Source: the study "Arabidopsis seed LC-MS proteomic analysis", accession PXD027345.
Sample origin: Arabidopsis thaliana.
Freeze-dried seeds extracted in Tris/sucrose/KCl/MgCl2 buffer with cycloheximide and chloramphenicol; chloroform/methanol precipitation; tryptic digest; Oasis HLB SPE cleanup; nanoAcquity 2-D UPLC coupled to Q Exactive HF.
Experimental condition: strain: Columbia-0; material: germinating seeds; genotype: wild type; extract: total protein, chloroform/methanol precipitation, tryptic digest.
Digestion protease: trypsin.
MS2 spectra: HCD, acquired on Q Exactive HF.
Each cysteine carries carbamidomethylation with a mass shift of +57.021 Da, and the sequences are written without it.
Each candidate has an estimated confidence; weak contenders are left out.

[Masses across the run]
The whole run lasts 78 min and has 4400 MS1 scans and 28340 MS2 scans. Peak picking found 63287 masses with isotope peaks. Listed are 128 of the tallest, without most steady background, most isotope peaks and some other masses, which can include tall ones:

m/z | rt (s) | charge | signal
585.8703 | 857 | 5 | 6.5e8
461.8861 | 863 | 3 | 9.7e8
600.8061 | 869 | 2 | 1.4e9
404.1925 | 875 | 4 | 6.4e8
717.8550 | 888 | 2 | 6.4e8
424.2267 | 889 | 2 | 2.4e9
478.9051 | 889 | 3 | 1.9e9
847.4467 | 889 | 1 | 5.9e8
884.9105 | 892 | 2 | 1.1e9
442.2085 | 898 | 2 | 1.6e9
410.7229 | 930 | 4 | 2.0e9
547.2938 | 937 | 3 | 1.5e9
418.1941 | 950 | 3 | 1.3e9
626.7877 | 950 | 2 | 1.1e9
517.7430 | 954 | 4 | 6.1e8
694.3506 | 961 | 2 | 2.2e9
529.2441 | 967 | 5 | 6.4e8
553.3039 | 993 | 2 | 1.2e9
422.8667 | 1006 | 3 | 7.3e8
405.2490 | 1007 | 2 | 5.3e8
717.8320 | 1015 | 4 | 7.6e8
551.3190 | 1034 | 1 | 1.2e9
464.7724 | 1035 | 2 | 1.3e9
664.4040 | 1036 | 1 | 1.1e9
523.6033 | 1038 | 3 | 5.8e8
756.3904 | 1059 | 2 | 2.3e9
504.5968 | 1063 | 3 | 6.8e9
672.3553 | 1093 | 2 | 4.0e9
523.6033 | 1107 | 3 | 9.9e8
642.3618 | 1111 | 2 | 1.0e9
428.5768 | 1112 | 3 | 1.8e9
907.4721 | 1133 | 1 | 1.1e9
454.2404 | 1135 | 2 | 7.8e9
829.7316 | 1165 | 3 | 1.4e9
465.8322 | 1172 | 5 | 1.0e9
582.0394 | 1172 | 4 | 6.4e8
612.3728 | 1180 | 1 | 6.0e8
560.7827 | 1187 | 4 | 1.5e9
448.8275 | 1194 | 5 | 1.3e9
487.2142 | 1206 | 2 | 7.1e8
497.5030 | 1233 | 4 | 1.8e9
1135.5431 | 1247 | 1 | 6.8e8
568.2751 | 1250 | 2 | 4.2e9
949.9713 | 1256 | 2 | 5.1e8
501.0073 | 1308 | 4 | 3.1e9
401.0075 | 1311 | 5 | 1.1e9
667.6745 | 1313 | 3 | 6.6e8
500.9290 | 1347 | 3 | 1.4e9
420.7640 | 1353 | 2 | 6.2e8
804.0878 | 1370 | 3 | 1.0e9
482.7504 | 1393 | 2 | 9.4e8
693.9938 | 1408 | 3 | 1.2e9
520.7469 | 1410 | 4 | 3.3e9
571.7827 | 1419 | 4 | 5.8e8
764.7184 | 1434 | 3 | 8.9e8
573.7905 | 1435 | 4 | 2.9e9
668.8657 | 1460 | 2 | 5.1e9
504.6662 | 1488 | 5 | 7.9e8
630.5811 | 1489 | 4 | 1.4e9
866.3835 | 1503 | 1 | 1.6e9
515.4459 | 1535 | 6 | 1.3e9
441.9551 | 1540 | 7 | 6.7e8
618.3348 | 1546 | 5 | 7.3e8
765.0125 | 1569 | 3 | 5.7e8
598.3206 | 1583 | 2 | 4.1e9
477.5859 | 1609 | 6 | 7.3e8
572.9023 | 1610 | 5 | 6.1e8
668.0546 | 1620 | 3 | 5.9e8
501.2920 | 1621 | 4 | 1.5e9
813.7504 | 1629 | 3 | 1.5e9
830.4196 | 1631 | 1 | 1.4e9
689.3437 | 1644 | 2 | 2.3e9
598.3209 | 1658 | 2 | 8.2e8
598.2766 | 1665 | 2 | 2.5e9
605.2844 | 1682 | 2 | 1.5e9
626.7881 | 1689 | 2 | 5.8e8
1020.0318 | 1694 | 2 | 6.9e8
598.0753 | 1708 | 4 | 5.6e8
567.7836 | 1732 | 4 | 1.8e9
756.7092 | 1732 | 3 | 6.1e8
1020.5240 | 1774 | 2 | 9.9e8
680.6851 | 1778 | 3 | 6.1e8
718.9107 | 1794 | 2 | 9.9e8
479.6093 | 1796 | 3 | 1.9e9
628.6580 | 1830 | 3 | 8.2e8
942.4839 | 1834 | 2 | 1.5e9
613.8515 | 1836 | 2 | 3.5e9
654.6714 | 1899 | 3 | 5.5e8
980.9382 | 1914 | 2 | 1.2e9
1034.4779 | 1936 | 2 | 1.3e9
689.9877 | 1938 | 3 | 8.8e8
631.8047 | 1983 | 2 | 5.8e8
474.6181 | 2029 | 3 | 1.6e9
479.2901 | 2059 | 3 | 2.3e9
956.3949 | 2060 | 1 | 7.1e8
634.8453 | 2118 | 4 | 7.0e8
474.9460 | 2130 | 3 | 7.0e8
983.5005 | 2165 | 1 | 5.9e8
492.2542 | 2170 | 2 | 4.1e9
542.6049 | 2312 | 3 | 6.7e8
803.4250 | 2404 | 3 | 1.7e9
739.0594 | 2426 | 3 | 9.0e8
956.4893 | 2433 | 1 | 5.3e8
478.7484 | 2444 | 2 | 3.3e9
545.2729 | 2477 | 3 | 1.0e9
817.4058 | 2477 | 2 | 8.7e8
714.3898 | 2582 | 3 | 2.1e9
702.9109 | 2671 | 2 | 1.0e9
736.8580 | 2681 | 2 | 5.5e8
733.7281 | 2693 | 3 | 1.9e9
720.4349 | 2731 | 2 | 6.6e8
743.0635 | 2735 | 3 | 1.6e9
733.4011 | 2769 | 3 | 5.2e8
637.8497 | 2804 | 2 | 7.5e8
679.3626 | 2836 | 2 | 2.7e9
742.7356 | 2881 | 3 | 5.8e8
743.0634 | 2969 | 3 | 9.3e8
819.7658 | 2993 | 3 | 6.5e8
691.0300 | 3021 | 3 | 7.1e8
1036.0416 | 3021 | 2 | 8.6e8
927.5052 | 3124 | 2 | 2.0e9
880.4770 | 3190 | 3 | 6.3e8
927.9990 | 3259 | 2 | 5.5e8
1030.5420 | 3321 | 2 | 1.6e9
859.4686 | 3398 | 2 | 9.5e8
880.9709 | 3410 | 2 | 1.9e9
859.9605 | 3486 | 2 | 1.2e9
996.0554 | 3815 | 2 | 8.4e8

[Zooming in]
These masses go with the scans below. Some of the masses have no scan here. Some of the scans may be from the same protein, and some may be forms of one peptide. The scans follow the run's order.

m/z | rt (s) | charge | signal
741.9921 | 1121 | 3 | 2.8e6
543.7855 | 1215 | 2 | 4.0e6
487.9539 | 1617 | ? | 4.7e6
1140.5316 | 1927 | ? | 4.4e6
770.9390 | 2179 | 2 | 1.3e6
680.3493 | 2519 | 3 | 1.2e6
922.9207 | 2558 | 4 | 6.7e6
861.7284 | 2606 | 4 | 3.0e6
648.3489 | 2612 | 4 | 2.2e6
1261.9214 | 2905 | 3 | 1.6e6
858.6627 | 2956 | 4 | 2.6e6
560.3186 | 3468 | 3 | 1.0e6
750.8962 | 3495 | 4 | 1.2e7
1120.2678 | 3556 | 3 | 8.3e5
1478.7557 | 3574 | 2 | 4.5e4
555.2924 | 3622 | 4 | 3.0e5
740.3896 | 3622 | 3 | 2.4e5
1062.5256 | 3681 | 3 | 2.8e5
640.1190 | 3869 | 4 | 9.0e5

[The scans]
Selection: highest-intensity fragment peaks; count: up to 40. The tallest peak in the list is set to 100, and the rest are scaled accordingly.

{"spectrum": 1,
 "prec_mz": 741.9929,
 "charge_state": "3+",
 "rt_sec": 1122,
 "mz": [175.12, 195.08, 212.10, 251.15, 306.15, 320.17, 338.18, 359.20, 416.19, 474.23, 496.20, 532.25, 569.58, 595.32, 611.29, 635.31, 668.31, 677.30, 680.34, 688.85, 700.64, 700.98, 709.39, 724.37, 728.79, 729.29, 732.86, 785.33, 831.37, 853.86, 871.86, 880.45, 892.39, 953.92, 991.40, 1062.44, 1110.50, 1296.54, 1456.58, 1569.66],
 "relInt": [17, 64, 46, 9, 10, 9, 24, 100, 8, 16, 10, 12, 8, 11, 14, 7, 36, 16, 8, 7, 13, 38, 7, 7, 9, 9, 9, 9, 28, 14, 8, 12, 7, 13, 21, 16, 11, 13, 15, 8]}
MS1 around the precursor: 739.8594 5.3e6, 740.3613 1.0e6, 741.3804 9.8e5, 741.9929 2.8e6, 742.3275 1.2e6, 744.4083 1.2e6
Fragment ions: nothing assigned
Ranked matches: not identified

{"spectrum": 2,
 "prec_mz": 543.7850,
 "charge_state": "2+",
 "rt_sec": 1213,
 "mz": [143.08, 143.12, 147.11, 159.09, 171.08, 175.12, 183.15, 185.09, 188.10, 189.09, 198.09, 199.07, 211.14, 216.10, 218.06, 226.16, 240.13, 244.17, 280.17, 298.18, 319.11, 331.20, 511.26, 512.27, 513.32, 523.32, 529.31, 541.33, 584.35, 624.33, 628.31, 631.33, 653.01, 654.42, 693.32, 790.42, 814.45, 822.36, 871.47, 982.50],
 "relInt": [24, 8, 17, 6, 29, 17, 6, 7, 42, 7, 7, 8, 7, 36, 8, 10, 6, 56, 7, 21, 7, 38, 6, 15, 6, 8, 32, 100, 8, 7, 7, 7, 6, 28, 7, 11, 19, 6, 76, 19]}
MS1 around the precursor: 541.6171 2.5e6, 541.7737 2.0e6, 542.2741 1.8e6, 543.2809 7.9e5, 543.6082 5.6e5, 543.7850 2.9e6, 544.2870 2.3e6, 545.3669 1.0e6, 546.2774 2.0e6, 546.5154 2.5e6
Fragment ions: 147.11 = y1, 244.17 = y2, 331.20 = y3, 541.33 = y5, 654.42 = y6, 814.45 = y7, 871.47 = y8, 216.10 = b2, 226.16 = y2-H2O, 523.32 = y5-H2O, 198.09 = b2-H2O, 199.07 = b2-NH3, 188.10 = a2, 183.15 = internal-LP-CO, 185.09 = internal-SP, 211.14 = internal-LP, 218.06 = internal-GC, 280.17 = internal-PLS-H2O, 298.18 = internal-PLS, 319.11 = internal-TGC
Ranked matches:
- NTGCLPLSPK (0.99)
Protein: Beta-D-xylosidase 4 (BXL4, Q9FLG1)

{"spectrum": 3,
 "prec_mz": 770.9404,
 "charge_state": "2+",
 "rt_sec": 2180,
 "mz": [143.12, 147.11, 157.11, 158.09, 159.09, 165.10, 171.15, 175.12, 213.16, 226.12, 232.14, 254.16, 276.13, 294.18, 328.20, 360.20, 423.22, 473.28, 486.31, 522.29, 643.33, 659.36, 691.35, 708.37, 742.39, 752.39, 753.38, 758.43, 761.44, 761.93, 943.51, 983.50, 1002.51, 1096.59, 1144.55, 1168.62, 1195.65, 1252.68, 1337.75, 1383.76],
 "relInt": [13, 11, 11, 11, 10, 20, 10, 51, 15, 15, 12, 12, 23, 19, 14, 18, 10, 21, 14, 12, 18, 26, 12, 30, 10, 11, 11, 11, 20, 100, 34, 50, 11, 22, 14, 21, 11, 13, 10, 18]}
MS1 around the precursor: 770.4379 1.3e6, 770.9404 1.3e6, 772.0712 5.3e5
Fragment ions: 175.12 = y1, 1383.76 = y12, 983.50 = b8, 1096.59 = b9, 1195.65 = b10, 1252.68 = b11, 157.11 = y1-H2O, 158.09 = y1-NH3, 328.20 = y3-NH3, 761.44 = p-H2O(2+), 761.93 = p-NH3(2+)
Ranked matches:
- RSSLYYVNLVGIR picked at isotope +1 (0.99)
Protein: Peptidase A1 domain-containing protein (At3g54400, A0A384KZH7)

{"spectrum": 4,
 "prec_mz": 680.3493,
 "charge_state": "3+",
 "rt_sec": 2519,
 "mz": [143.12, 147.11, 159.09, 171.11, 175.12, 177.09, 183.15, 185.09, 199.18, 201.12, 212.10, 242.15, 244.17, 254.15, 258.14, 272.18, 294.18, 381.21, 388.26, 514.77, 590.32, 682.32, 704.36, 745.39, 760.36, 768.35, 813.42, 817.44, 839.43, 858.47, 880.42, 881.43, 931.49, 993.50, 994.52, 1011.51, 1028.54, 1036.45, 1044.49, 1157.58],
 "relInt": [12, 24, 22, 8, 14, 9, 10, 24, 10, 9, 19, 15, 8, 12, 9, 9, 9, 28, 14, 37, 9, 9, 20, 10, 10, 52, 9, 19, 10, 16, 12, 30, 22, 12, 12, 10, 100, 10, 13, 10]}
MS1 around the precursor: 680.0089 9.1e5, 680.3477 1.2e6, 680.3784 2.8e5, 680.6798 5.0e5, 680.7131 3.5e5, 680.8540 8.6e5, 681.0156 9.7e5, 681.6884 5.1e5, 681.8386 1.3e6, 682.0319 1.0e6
Fragment ions: 147.11 = y1, 768.35 = y8, 881.43 = y9, 994.52 = y10, 813.42 = b7, 1044.49 = b9, 1157.58 = b10, 258.14 = y2-H2O, 159.09 = imm. W
Ranked matches:
- WKVGDQVCALLSGGGYAEK picked at isotope +1 (0.90)
Protein: Enoyl reductase (ER) domain-containing protein (At4g21580, A0A178V300)

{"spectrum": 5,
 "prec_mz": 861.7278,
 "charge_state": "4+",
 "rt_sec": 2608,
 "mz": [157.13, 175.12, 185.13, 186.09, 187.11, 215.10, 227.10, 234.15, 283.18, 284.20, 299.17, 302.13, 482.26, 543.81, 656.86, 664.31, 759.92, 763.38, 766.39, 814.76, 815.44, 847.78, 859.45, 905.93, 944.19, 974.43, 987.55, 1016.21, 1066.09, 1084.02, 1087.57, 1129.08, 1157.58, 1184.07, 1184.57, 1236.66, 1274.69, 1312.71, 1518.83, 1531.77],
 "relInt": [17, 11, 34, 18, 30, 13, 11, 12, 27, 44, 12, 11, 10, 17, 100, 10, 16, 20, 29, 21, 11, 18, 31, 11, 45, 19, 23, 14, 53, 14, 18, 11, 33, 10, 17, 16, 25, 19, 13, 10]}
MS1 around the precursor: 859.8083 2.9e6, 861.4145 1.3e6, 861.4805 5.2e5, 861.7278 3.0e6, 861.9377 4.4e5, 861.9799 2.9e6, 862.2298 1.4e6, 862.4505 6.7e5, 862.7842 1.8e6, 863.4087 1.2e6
Fragment ions: 175.12 = y1, 859.45 = y7, 987.55 = y8, 543.81 = y9(2+), 1312.71 = y11, 656.86 = y11(2+), 1274.69 = y22(2+), 944.19 = y25(3+), 1016.21 = y27(3+), 185.13 = b2, 284.20 = b3, 1066.09 = b20(2+), 157.13 = a2, 187.11 = internal-DV-CO, 215.10 = internal-DV, 227.10 = internal-EP, 283.18 = internal-PGK
Ranked matches:
- AIVISEPGKPEVLQLRDVADPEVKDDEVLIR picked at isotope +1 (0.90)
Protein: Enoyl reductase (ER) domain-containing protein (At4g21580, A0A178V300)

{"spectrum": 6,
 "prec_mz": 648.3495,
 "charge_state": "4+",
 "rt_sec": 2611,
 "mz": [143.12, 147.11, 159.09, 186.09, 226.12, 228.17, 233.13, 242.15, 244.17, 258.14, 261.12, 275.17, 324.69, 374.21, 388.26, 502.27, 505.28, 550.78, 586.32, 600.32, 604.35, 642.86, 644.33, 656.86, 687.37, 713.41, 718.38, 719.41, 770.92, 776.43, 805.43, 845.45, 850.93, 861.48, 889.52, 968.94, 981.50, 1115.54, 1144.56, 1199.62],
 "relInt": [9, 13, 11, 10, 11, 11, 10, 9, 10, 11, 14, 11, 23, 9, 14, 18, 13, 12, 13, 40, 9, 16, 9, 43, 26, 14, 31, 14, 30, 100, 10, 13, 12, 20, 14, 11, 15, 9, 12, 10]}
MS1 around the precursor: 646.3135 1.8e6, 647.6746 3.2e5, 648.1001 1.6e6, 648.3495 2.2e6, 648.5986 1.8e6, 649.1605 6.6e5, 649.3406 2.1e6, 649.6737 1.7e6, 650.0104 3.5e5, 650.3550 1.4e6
Fragment ions: 147.11 = y1, 275.17 = y2, 388.26 = y3, 324.69 = y5(2+), 719.41 = y6, 776.43 = y7, 889.52 = y8, 228.17 = b2, 644.33 = b6, 550.78 = b11(2+), 1199.62 = b12, 600.32 = b12(2+), 656.86 = b13(2+), 713.41 = b14(2+), 770.92 = b15(2+), 850.93 = b16(2+), 258.14 = y2-NH3, 687.37 = y12-NH3(2+), 226.12 = internal-GAP, 233.13 = internal-PY-CO, 242.15 = internal-LQ, 261.12 = internal-PY, 374.21 = internal-PYL, 502.27 = internal-PYLQ
Ranked matches:
- VKAETDGKGVDVILDCIGAPYLQK picked at isotope +1 (0.99)
Protein: Enoyl reductase (ER) domain-containing protein (At4g21580, A0A178V300)

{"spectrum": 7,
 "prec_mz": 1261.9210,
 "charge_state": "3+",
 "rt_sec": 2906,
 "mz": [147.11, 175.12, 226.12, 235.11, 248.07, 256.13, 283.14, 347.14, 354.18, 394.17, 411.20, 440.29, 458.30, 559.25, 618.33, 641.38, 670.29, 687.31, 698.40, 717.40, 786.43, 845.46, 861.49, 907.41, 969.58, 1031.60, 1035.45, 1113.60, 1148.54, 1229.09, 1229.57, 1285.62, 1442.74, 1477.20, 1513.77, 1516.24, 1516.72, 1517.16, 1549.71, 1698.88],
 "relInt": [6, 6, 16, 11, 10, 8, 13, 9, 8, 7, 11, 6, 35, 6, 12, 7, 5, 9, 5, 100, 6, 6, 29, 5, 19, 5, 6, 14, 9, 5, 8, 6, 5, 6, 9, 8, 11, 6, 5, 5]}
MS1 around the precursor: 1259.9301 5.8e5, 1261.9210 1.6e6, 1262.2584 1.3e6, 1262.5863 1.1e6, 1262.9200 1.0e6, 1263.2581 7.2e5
Fragment ions: 175.12 = y1, 969.58 = y9, 1513.77 = y14, 1698.88 = y16, 1477.20 = y27(2+), 248.07 = b2, 347.14 = b3
Ranked matches:
- SCVVDGNVASVMCSYNQVN(+0.98)GKPTCADPDLLSGVIR (0.40)
- SCVVDGNVASVMCSYN(+0.98)QVNGKPTCADPDLLSGVIR (0.05)
Protein: Beta-D-xylosidase 4 (BXL4, Q9FLG1), if the peptide is right

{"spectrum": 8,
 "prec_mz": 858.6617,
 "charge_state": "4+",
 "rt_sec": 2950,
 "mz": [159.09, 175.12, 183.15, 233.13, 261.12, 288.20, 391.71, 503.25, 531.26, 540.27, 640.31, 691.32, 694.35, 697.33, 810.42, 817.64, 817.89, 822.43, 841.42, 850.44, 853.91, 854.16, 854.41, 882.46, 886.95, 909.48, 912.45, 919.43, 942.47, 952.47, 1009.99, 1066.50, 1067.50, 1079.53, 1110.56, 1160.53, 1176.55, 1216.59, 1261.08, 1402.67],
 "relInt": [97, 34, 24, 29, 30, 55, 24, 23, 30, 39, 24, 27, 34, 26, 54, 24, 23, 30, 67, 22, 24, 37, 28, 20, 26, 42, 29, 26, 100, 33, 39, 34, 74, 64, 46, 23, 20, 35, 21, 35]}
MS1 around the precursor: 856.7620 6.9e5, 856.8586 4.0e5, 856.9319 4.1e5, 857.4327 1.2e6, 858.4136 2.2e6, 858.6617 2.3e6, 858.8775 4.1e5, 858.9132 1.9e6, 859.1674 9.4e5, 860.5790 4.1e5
Fragment ions: 175.12 = y1, 288.20 = y2, 694.35 = y5, 841.42 = y6, 942.47 = y7, 1079.53 = y8, 540.27 = y8(2+), 1216.59 = y9, 1402.67 = y10, 822.43 = y12(2+), 886.95 = y13(2+), 952.47 = y14(2+), 1009.99 = y15(2+), 1067.50 = y16(2+), 261.12 = b2, 503.25 = b4, 640.31 = b5, 697.33 = b6, 531.26 = y8-H2O(2+), 233.13 = a2, 854.16 = p-H2O(4+), 854.41 = p-NH3(4+), 159.09 = imm. W
Ranked matches:
- YPIEHGVVSNW(+15.99)DDMEKIWHHTFYNELR (0.85)
- YPIEH(+15.99)GVVSNWDDMEKIWHHTFYNELR (0.05)
Protein: Actin-8 (ACT8, Q96293) (or a close relative)

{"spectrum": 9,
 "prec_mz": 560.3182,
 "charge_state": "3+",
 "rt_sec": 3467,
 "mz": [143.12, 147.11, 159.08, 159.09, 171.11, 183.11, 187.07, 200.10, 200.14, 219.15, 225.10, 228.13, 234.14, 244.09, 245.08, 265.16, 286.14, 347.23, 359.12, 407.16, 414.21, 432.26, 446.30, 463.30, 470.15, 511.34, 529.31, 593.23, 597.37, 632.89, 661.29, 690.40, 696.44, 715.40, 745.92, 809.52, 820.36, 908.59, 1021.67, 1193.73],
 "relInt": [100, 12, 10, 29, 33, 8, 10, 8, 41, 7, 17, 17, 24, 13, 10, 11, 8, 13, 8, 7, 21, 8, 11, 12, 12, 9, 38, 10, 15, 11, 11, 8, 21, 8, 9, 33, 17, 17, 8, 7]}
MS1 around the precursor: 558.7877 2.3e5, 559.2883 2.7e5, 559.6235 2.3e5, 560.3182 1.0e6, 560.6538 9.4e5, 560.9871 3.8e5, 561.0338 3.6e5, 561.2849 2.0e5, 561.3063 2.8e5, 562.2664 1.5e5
Fragment ions: 147.11 = y1, 234.14 = y2, 347.23 = y3, 446.30 = y4, 696.44 = y6, 809.52 = y7, 908.59 = y8, 1021.67 = y9, 511.34 = y9(2+), 1193.73 = y11, 597.37 = y11(2+), 632.89 = y12(2+), 690.40 = y13(2+), 171.11 = b2, 745.92 = y14-H2O(2+), 143.12 = a2, 159.08 = internal-DA-CO, 187.07 = internal-DA, 244.09 = internal-DAG, 245.08 = internal-ED, 286.14 = internal-GDL, 359.12 = internal-DAGD, 463.30 = internal-LVLH
Ranked matches:
- GLEDAGDLVLHIVLSK (0.99)
Protein: F-box protein SKIP16 (SKIP16, Q9LND7)

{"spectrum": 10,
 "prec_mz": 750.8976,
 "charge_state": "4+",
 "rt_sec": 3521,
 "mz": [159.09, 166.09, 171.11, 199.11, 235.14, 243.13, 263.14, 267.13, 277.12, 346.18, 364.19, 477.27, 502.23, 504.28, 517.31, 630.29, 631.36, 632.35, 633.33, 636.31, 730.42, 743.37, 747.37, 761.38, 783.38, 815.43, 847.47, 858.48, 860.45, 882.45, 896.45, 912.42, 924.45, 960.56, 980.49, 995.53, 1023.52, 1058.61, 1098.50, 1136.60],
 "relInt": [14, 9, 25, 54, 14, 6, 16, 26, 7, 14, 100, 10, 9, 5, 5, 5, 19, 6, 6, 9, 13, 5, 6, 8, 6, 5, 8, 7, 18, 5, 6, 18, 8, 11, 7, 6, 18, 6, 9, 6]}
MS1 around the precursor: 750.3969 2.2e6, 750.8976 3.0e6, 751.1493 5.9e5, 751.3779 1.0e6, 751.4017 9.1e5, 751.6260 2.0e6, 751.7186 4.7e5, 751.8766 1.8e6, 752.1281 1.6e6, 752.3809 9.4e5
Fragment ions: 1058.61 = y9, 743.37 = b8
Ranked matches:
- ASPTTGDIKDILGSVGAETEDSQIELLLK (0.60)
Protein: hypothetical protein (AT9943_LOCUS7855, A0A5S9X1S0), if the peptide is right

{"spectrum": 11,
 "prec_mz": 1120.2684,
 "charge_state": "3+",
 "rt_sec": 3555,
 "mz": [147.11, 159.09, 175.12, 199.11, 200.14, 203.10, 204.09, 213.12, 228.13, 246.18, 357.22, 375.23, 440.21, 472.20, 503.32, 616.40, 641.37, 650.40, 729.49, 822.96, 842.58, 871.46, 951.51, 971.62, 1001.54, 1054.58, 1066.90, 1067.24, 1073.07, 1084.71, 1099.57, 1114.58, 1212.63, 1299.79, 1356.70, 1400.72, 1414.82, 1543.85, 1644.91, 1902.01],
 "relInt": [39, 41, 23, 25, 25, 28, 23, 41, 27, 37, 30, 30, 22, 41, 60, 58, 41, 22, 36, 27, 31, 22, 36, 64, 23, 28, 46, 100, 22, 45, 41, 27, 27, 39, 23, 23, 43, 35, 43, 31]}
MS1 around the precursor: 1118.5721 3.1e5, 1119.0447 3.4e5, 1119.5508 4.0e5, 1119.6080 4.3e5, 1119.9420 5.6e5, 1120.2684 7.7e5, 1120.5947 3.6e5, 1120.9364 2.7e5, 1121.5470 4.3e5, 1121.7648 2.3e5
Fragment ions: 147.11 = y1, 246.18 = y2, 375.23 = y3, 503.32 = y4, 616.40 = y5, 729.49 = y6, 842.58 = y7, 971.62 = y8, 1084.71 = y9, 1299.79 = y11, 650.40 = y11(2+), 1414.82 = y12, 1543.85 = y13, 1644.91 = y14, 822.96 = y14(2+), 1902.01 = y17, 951.51 = y17(2+), 1073.07 = y20(2+), 1066.90 = y30(3+), 871.46 = b9, 1099.57 = b11, 1212.63 = b12, 1356.70 = b14, 357.22 = y3-H2O, 440.21 = b5-H2O, 228.13 = a3, 199.11 = internal-PT, 203.10 = internal-TT, 472.20 = internal-PTTGD, 1067.24 = y30(3+)+i
Ranked matches:
- ASPTTGDIKDILGSVGAETEDSQIELLLKEVK picked at isotope +2 (0.99)
Protein: hypothetical protein (AT9943_LOCUS7855, A0A5S9X1S0)

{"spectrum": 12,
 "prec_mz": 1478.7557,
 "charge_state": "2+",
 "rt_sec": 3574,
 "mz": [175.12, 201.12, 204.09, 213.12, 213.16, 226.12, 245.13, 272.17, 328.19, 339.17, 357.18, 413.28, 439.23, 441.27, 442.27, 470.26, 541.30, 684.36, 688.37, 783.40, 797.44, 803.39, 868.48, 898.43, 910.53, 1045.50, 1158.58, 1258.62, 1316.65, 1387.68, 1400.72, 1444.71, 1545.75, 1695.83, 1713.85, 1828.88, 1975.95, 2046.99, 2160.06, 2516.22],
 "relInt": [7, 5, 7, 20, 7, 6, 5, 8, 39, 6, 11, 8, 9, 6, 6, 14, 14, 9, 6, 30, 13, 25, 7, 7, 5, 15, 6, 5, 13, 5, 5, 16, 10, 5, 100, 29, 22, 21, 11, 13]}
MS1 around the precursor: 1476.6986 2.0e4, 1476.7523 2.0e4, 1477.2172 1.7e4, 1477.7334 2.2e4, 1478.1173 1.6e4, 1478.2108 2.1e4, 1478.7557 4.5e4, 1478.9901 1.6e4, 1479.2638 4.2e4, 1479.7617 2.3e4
Fragment ions: 175.12 = y1, 439.23 = y3, 783.40 = y7, 898.43 = y8, 1045.50 = y9, 1158.58 = y10, 1316.65 = y12, 1387.68 = y13, 1444.71 = y14, 1545.75 = y15, 1713.85 = y17, 1828.88 = y18, 1975.95 = y19, 2046.99 = y20, 2160.06 = y21, 2516.22 = y25, 1258.62 = y25(2+), 213.16 = b2, 328.19 = b3, 441.27 = b4, 797.44 = b8, 910.53 = b9, 1695.83 = y17-H2O, 413.28 = a4, 201.12 = internal-TV, 357.18 = internal-PTSA, 470.26 = internal-PTSAL, 541.30 = internal-PTSALA
Ranked matches:
- IVDIPTSALAFDPATGAGTIFDSGTVYTR (0.99)
Protein: Peptidase A1 domain-containing protein (At3g54400, A0A384KZH7)

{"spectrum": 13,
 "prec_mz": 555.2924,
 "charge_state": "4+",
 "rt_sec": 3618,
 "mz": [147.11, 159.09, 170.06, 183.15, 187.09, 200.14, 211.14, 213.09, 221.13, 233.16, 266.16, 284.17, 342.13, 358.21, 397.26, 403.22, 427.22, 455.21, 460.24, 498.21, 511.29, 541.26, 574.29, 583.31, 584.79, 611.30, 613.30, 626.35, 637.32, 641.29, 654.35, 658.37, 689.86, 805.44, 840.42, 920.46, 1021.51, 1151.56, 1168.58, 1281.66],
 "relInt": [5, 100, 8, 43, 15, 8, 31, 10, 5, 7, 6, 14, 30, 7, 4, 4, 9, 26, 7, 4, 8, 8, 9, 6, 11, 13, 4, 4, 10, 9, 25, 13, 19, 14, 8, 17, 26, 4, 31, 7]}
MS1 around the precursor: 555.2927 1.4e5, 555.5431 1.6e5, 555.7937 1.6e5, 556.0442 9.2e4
Fragment ions: 147.11 = y1, 284.17 = y2, 397.26 = y3, 511.29 = y4, 658.37 = y5, 805.44 = y6, 403.22 = y6(2+), 920.46 = y7, 1021.51 = y8, 1168.58 = y9, 584.79 = y9(2+), 1281.66 = y10, 689.86 = y11(2+), 460.24 = y11(3+), 200.14 = b2, 541.26 = b5, 654.35 = b6, 840.42 = b7, 266.16 = y2-H2O, 1151.56 = y9-NH3, 637.32 = b6-NH3, 626.35 = a6, 183.15 = internal-PL-CO, 211.14 = internal-PL, 213.09 = internal-PD, 342.13 = internal-PDE, 358.21 = internal-PLF, 455.21 = internal-PDEI, 574.29 = internal-PLFTD, 159.09 = imm. W
Ranked matches:
- AKPDEIWPLFTDFFNIHK (0.50)
- AKPDEIWPLFTDFFNLHK (0.50)
Protein: hypothetical protein (AT9943_LOCUS7690, A0A7G2EEZ6)

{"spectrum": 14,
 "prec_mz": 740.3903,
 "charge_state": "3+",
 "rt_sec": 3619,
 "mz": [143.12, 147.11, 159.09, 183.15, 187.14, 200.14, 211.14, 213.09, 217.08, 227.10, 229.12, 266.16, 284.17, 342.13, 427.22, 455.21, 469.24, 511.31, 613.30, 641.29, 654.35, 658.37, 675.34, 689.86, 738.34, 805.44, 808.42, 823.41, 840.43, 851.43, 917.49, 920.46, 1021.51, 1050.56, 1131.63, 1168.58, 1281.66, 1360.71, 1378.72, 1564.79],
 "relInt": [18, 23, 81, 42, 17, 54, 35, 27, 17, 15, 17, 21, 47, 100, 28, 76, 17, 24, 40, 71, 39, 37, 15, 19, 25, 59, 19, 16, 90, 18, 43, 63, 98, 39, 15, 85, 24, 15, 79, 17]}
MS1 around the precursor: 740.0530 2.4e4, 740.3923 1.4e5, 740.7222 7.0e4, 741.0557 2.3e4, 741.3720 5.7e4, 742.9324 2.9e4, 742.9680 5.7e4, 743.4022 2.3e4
Fragment ions: 147.11 = y1, 284.17 = y2, 658.37 = y5, 805.44 = y6, 920.46 = y7, 1021.51 = y8, 1168.58 = y9, 1281.66 = y10, 1378.72 = y11, 689.86 = y11(2+), 1564.79 = y12, 200.14 = b2, 654.35 = b6, 840.43 = b7, 469.24 = b8(2+), 1050.56 = b9, 266.16 = y2-H2O, 1360.71 = y11-H2O, 183.15 = internal-PL-CO, 211.14 = internal-PL, 213.09 = internal-PD, 217.08 = internal-TD, 342.13 = internal-PDE, 455.21 = internal-PDEI, 641.29 = internal-PDEIW, 738.34 = internal-PDEIWP, 159.09 = imm. W
Ranked matches:
- AKPDEIWPLFTDFFNIHK picked at isotope +1 (0.50)
- AKPDEIWPLFTDFFNLHK picked at isotope +1 (0.50)
Protein: hypothetical protein (AT9943_LOCUS7690, A0A7G2EEZ6)

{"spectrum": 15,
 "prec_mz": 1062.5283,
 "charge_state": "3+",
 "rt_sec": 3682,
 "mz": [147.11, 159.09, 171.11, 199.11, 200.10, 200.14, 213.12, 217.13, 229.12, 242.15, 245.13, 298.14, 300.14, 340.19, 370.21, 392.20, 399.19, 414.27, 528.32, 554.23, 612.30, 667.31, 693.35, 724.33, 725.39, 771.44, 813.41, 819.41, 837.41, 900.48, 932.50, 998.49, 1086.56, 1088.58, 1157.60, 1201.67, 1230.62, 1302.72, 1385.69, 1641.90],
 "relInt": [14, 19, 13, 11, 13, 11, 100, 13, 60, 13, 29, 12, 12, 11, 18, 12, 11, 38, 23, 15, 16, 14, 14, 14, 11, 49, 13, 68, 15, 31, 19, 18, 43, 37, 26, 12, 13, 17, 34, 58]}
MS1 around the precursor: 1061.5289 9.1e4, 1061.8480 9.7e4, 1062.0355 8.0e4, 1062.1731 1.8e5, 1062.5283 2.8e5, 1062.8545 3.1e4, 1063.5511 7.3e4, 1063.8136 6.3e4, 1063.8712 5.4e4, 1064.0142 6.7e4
Fragment ions: 147.11 = y1, 813.41 = y7, 998.49 = y9, 1230.62 = y23(2+), 199.11 = b2, 399.19 = b4, 612.30 = b7, 725.39 = b8, 171.11 = a2, 242.15 = a3
Ranked matches:
- TPAEAAAISILAGLDLN(+0.98)CGSFLGQHTEEAVK picked at isotope +1 (0.60)
Protein: Beta-D-xylosidase 4 (BXL4, Q9FLG1), if the peptide is right

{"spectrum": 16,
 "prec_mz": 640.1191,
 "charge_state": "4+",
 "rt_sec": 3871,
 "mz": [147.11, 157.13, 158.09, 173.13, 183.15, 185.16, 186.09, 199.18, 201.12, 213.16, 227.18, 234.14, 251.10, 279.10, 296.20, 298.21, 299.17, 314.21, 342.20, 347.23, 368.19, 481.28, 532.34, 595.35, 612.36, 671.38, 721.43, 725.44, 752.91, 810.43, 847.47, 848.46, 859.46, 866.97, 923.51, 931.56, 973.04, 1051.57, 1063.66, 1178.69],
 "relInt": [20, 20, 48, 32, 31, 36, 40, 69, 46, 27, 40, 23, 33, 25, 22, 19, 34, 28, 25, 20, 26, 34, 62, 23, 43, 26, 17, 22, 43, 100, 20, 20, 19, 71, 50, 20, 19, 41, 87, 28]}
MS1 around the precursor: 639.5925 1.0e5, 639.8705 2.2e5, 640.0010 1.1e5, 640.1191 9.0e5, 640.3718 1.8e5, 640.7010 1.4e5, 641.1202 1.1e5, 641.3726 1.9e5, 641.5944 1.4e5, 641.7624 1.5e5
Fragment ions: nothing assigned
Ranked matches: not identified

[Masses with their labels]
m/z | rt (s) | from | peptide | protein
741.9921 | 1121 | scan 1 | unlabelled | -
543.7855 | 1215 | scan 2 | NTGCLPLSPK | BXL4
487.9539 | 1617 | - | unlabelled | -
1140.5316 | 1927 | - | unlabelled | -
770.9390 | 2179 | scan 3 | RSSLYYVNLVGIR picked at isotope +1 | Peptidase A1 domain-containing protein (A0A384KZH7)
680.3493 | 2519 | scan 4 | WKVGDQVCALLSGGGYAEK picked at isotope +1 | Enoyl reductase (ER) domain-containing protein (A0A178V300)
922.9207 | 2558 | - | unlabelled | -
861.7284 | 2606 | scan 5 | AIVISEPGKPEVLQLRDVADPEVKDDEVLIR picked at isotope +1 | Enoyl reductase (ER) domain-containing protein (A0A178V300)
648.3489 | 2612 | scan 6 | VKAETDGKGVDVILDCIGAPYLQK picked at isotope +1 | Enoyl reductase (ER) domain-containing protein (A0A178V300)
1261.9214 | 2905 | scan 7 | SCVVDGNVASVMCSYNQVN(+0.98)GKPTCADPDLLSGVIR (only a guess) | BXL4, if the peptide is right
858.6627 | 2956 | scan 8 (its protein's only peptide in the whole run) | YPIEHGVVSNW(+15.99)DDMEKIWHHTFYNELR (site uncertain) | ACT8 (or a close relative) (rests on one peptide)
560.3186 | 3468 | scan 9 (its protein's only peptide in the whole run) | GLEDAGDLVLHIVLSK | SKIP16 (rests on one peptide)
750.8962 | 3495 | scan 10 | ASPTTGDIKDILGSVGAETEDSQIELLLK (uncertain) | hypothetical protein (A0A5S9X1S0), if the peptide is right
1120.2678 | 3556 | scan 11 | ASPTTGDIKDILGSVGAETEDSQIELLLKEVK picked at isotope +2 | hypothetical protein (A0A5S9X1S0)
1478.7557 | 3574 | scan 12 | IVDIPTSALAFDPATGAGTIFDSGTVYTR | Peptidase A1 domain-containing protein (A0A384KZH7)
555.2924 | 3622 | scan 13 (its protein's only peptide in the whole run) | AKPDEIWPLFTDFFNIHK (I or L uncertain) | hypothetical protein (A0A7G2EEZ6) (rests on one peptide)
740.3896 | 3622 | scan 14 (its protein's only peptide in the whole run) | AKPDEIWPLFTDFFNIHK picked at isotope +1 (I or L uncertain) | hypothetical protein (A0A7G2EEZ6) (rests on one peptide)
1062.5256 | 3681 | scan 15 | TPAEAAAISILAGLDLN(+0.98)CGSFLGQHTEEAVK picked at isotope +1 (uncertain) | BXL4, if the peptide is right
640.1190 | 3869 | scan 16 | unlabelled | -

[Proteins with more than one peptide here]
- Scans 3 and 12: 2 peptides of Peptidase A1 domain-containing protein (At3g54400, A0A384KZH7). These scans cover residues 268-280 and 285-313 of its 425 residues.
- Scans 4, 5 and 6: 3 peptides of Enoyl reductase (ER) domain-containing protein (At4g21580, A0A178V300). These scans cover residues 3-33, 79-97 and 200-223 of its 325 residues.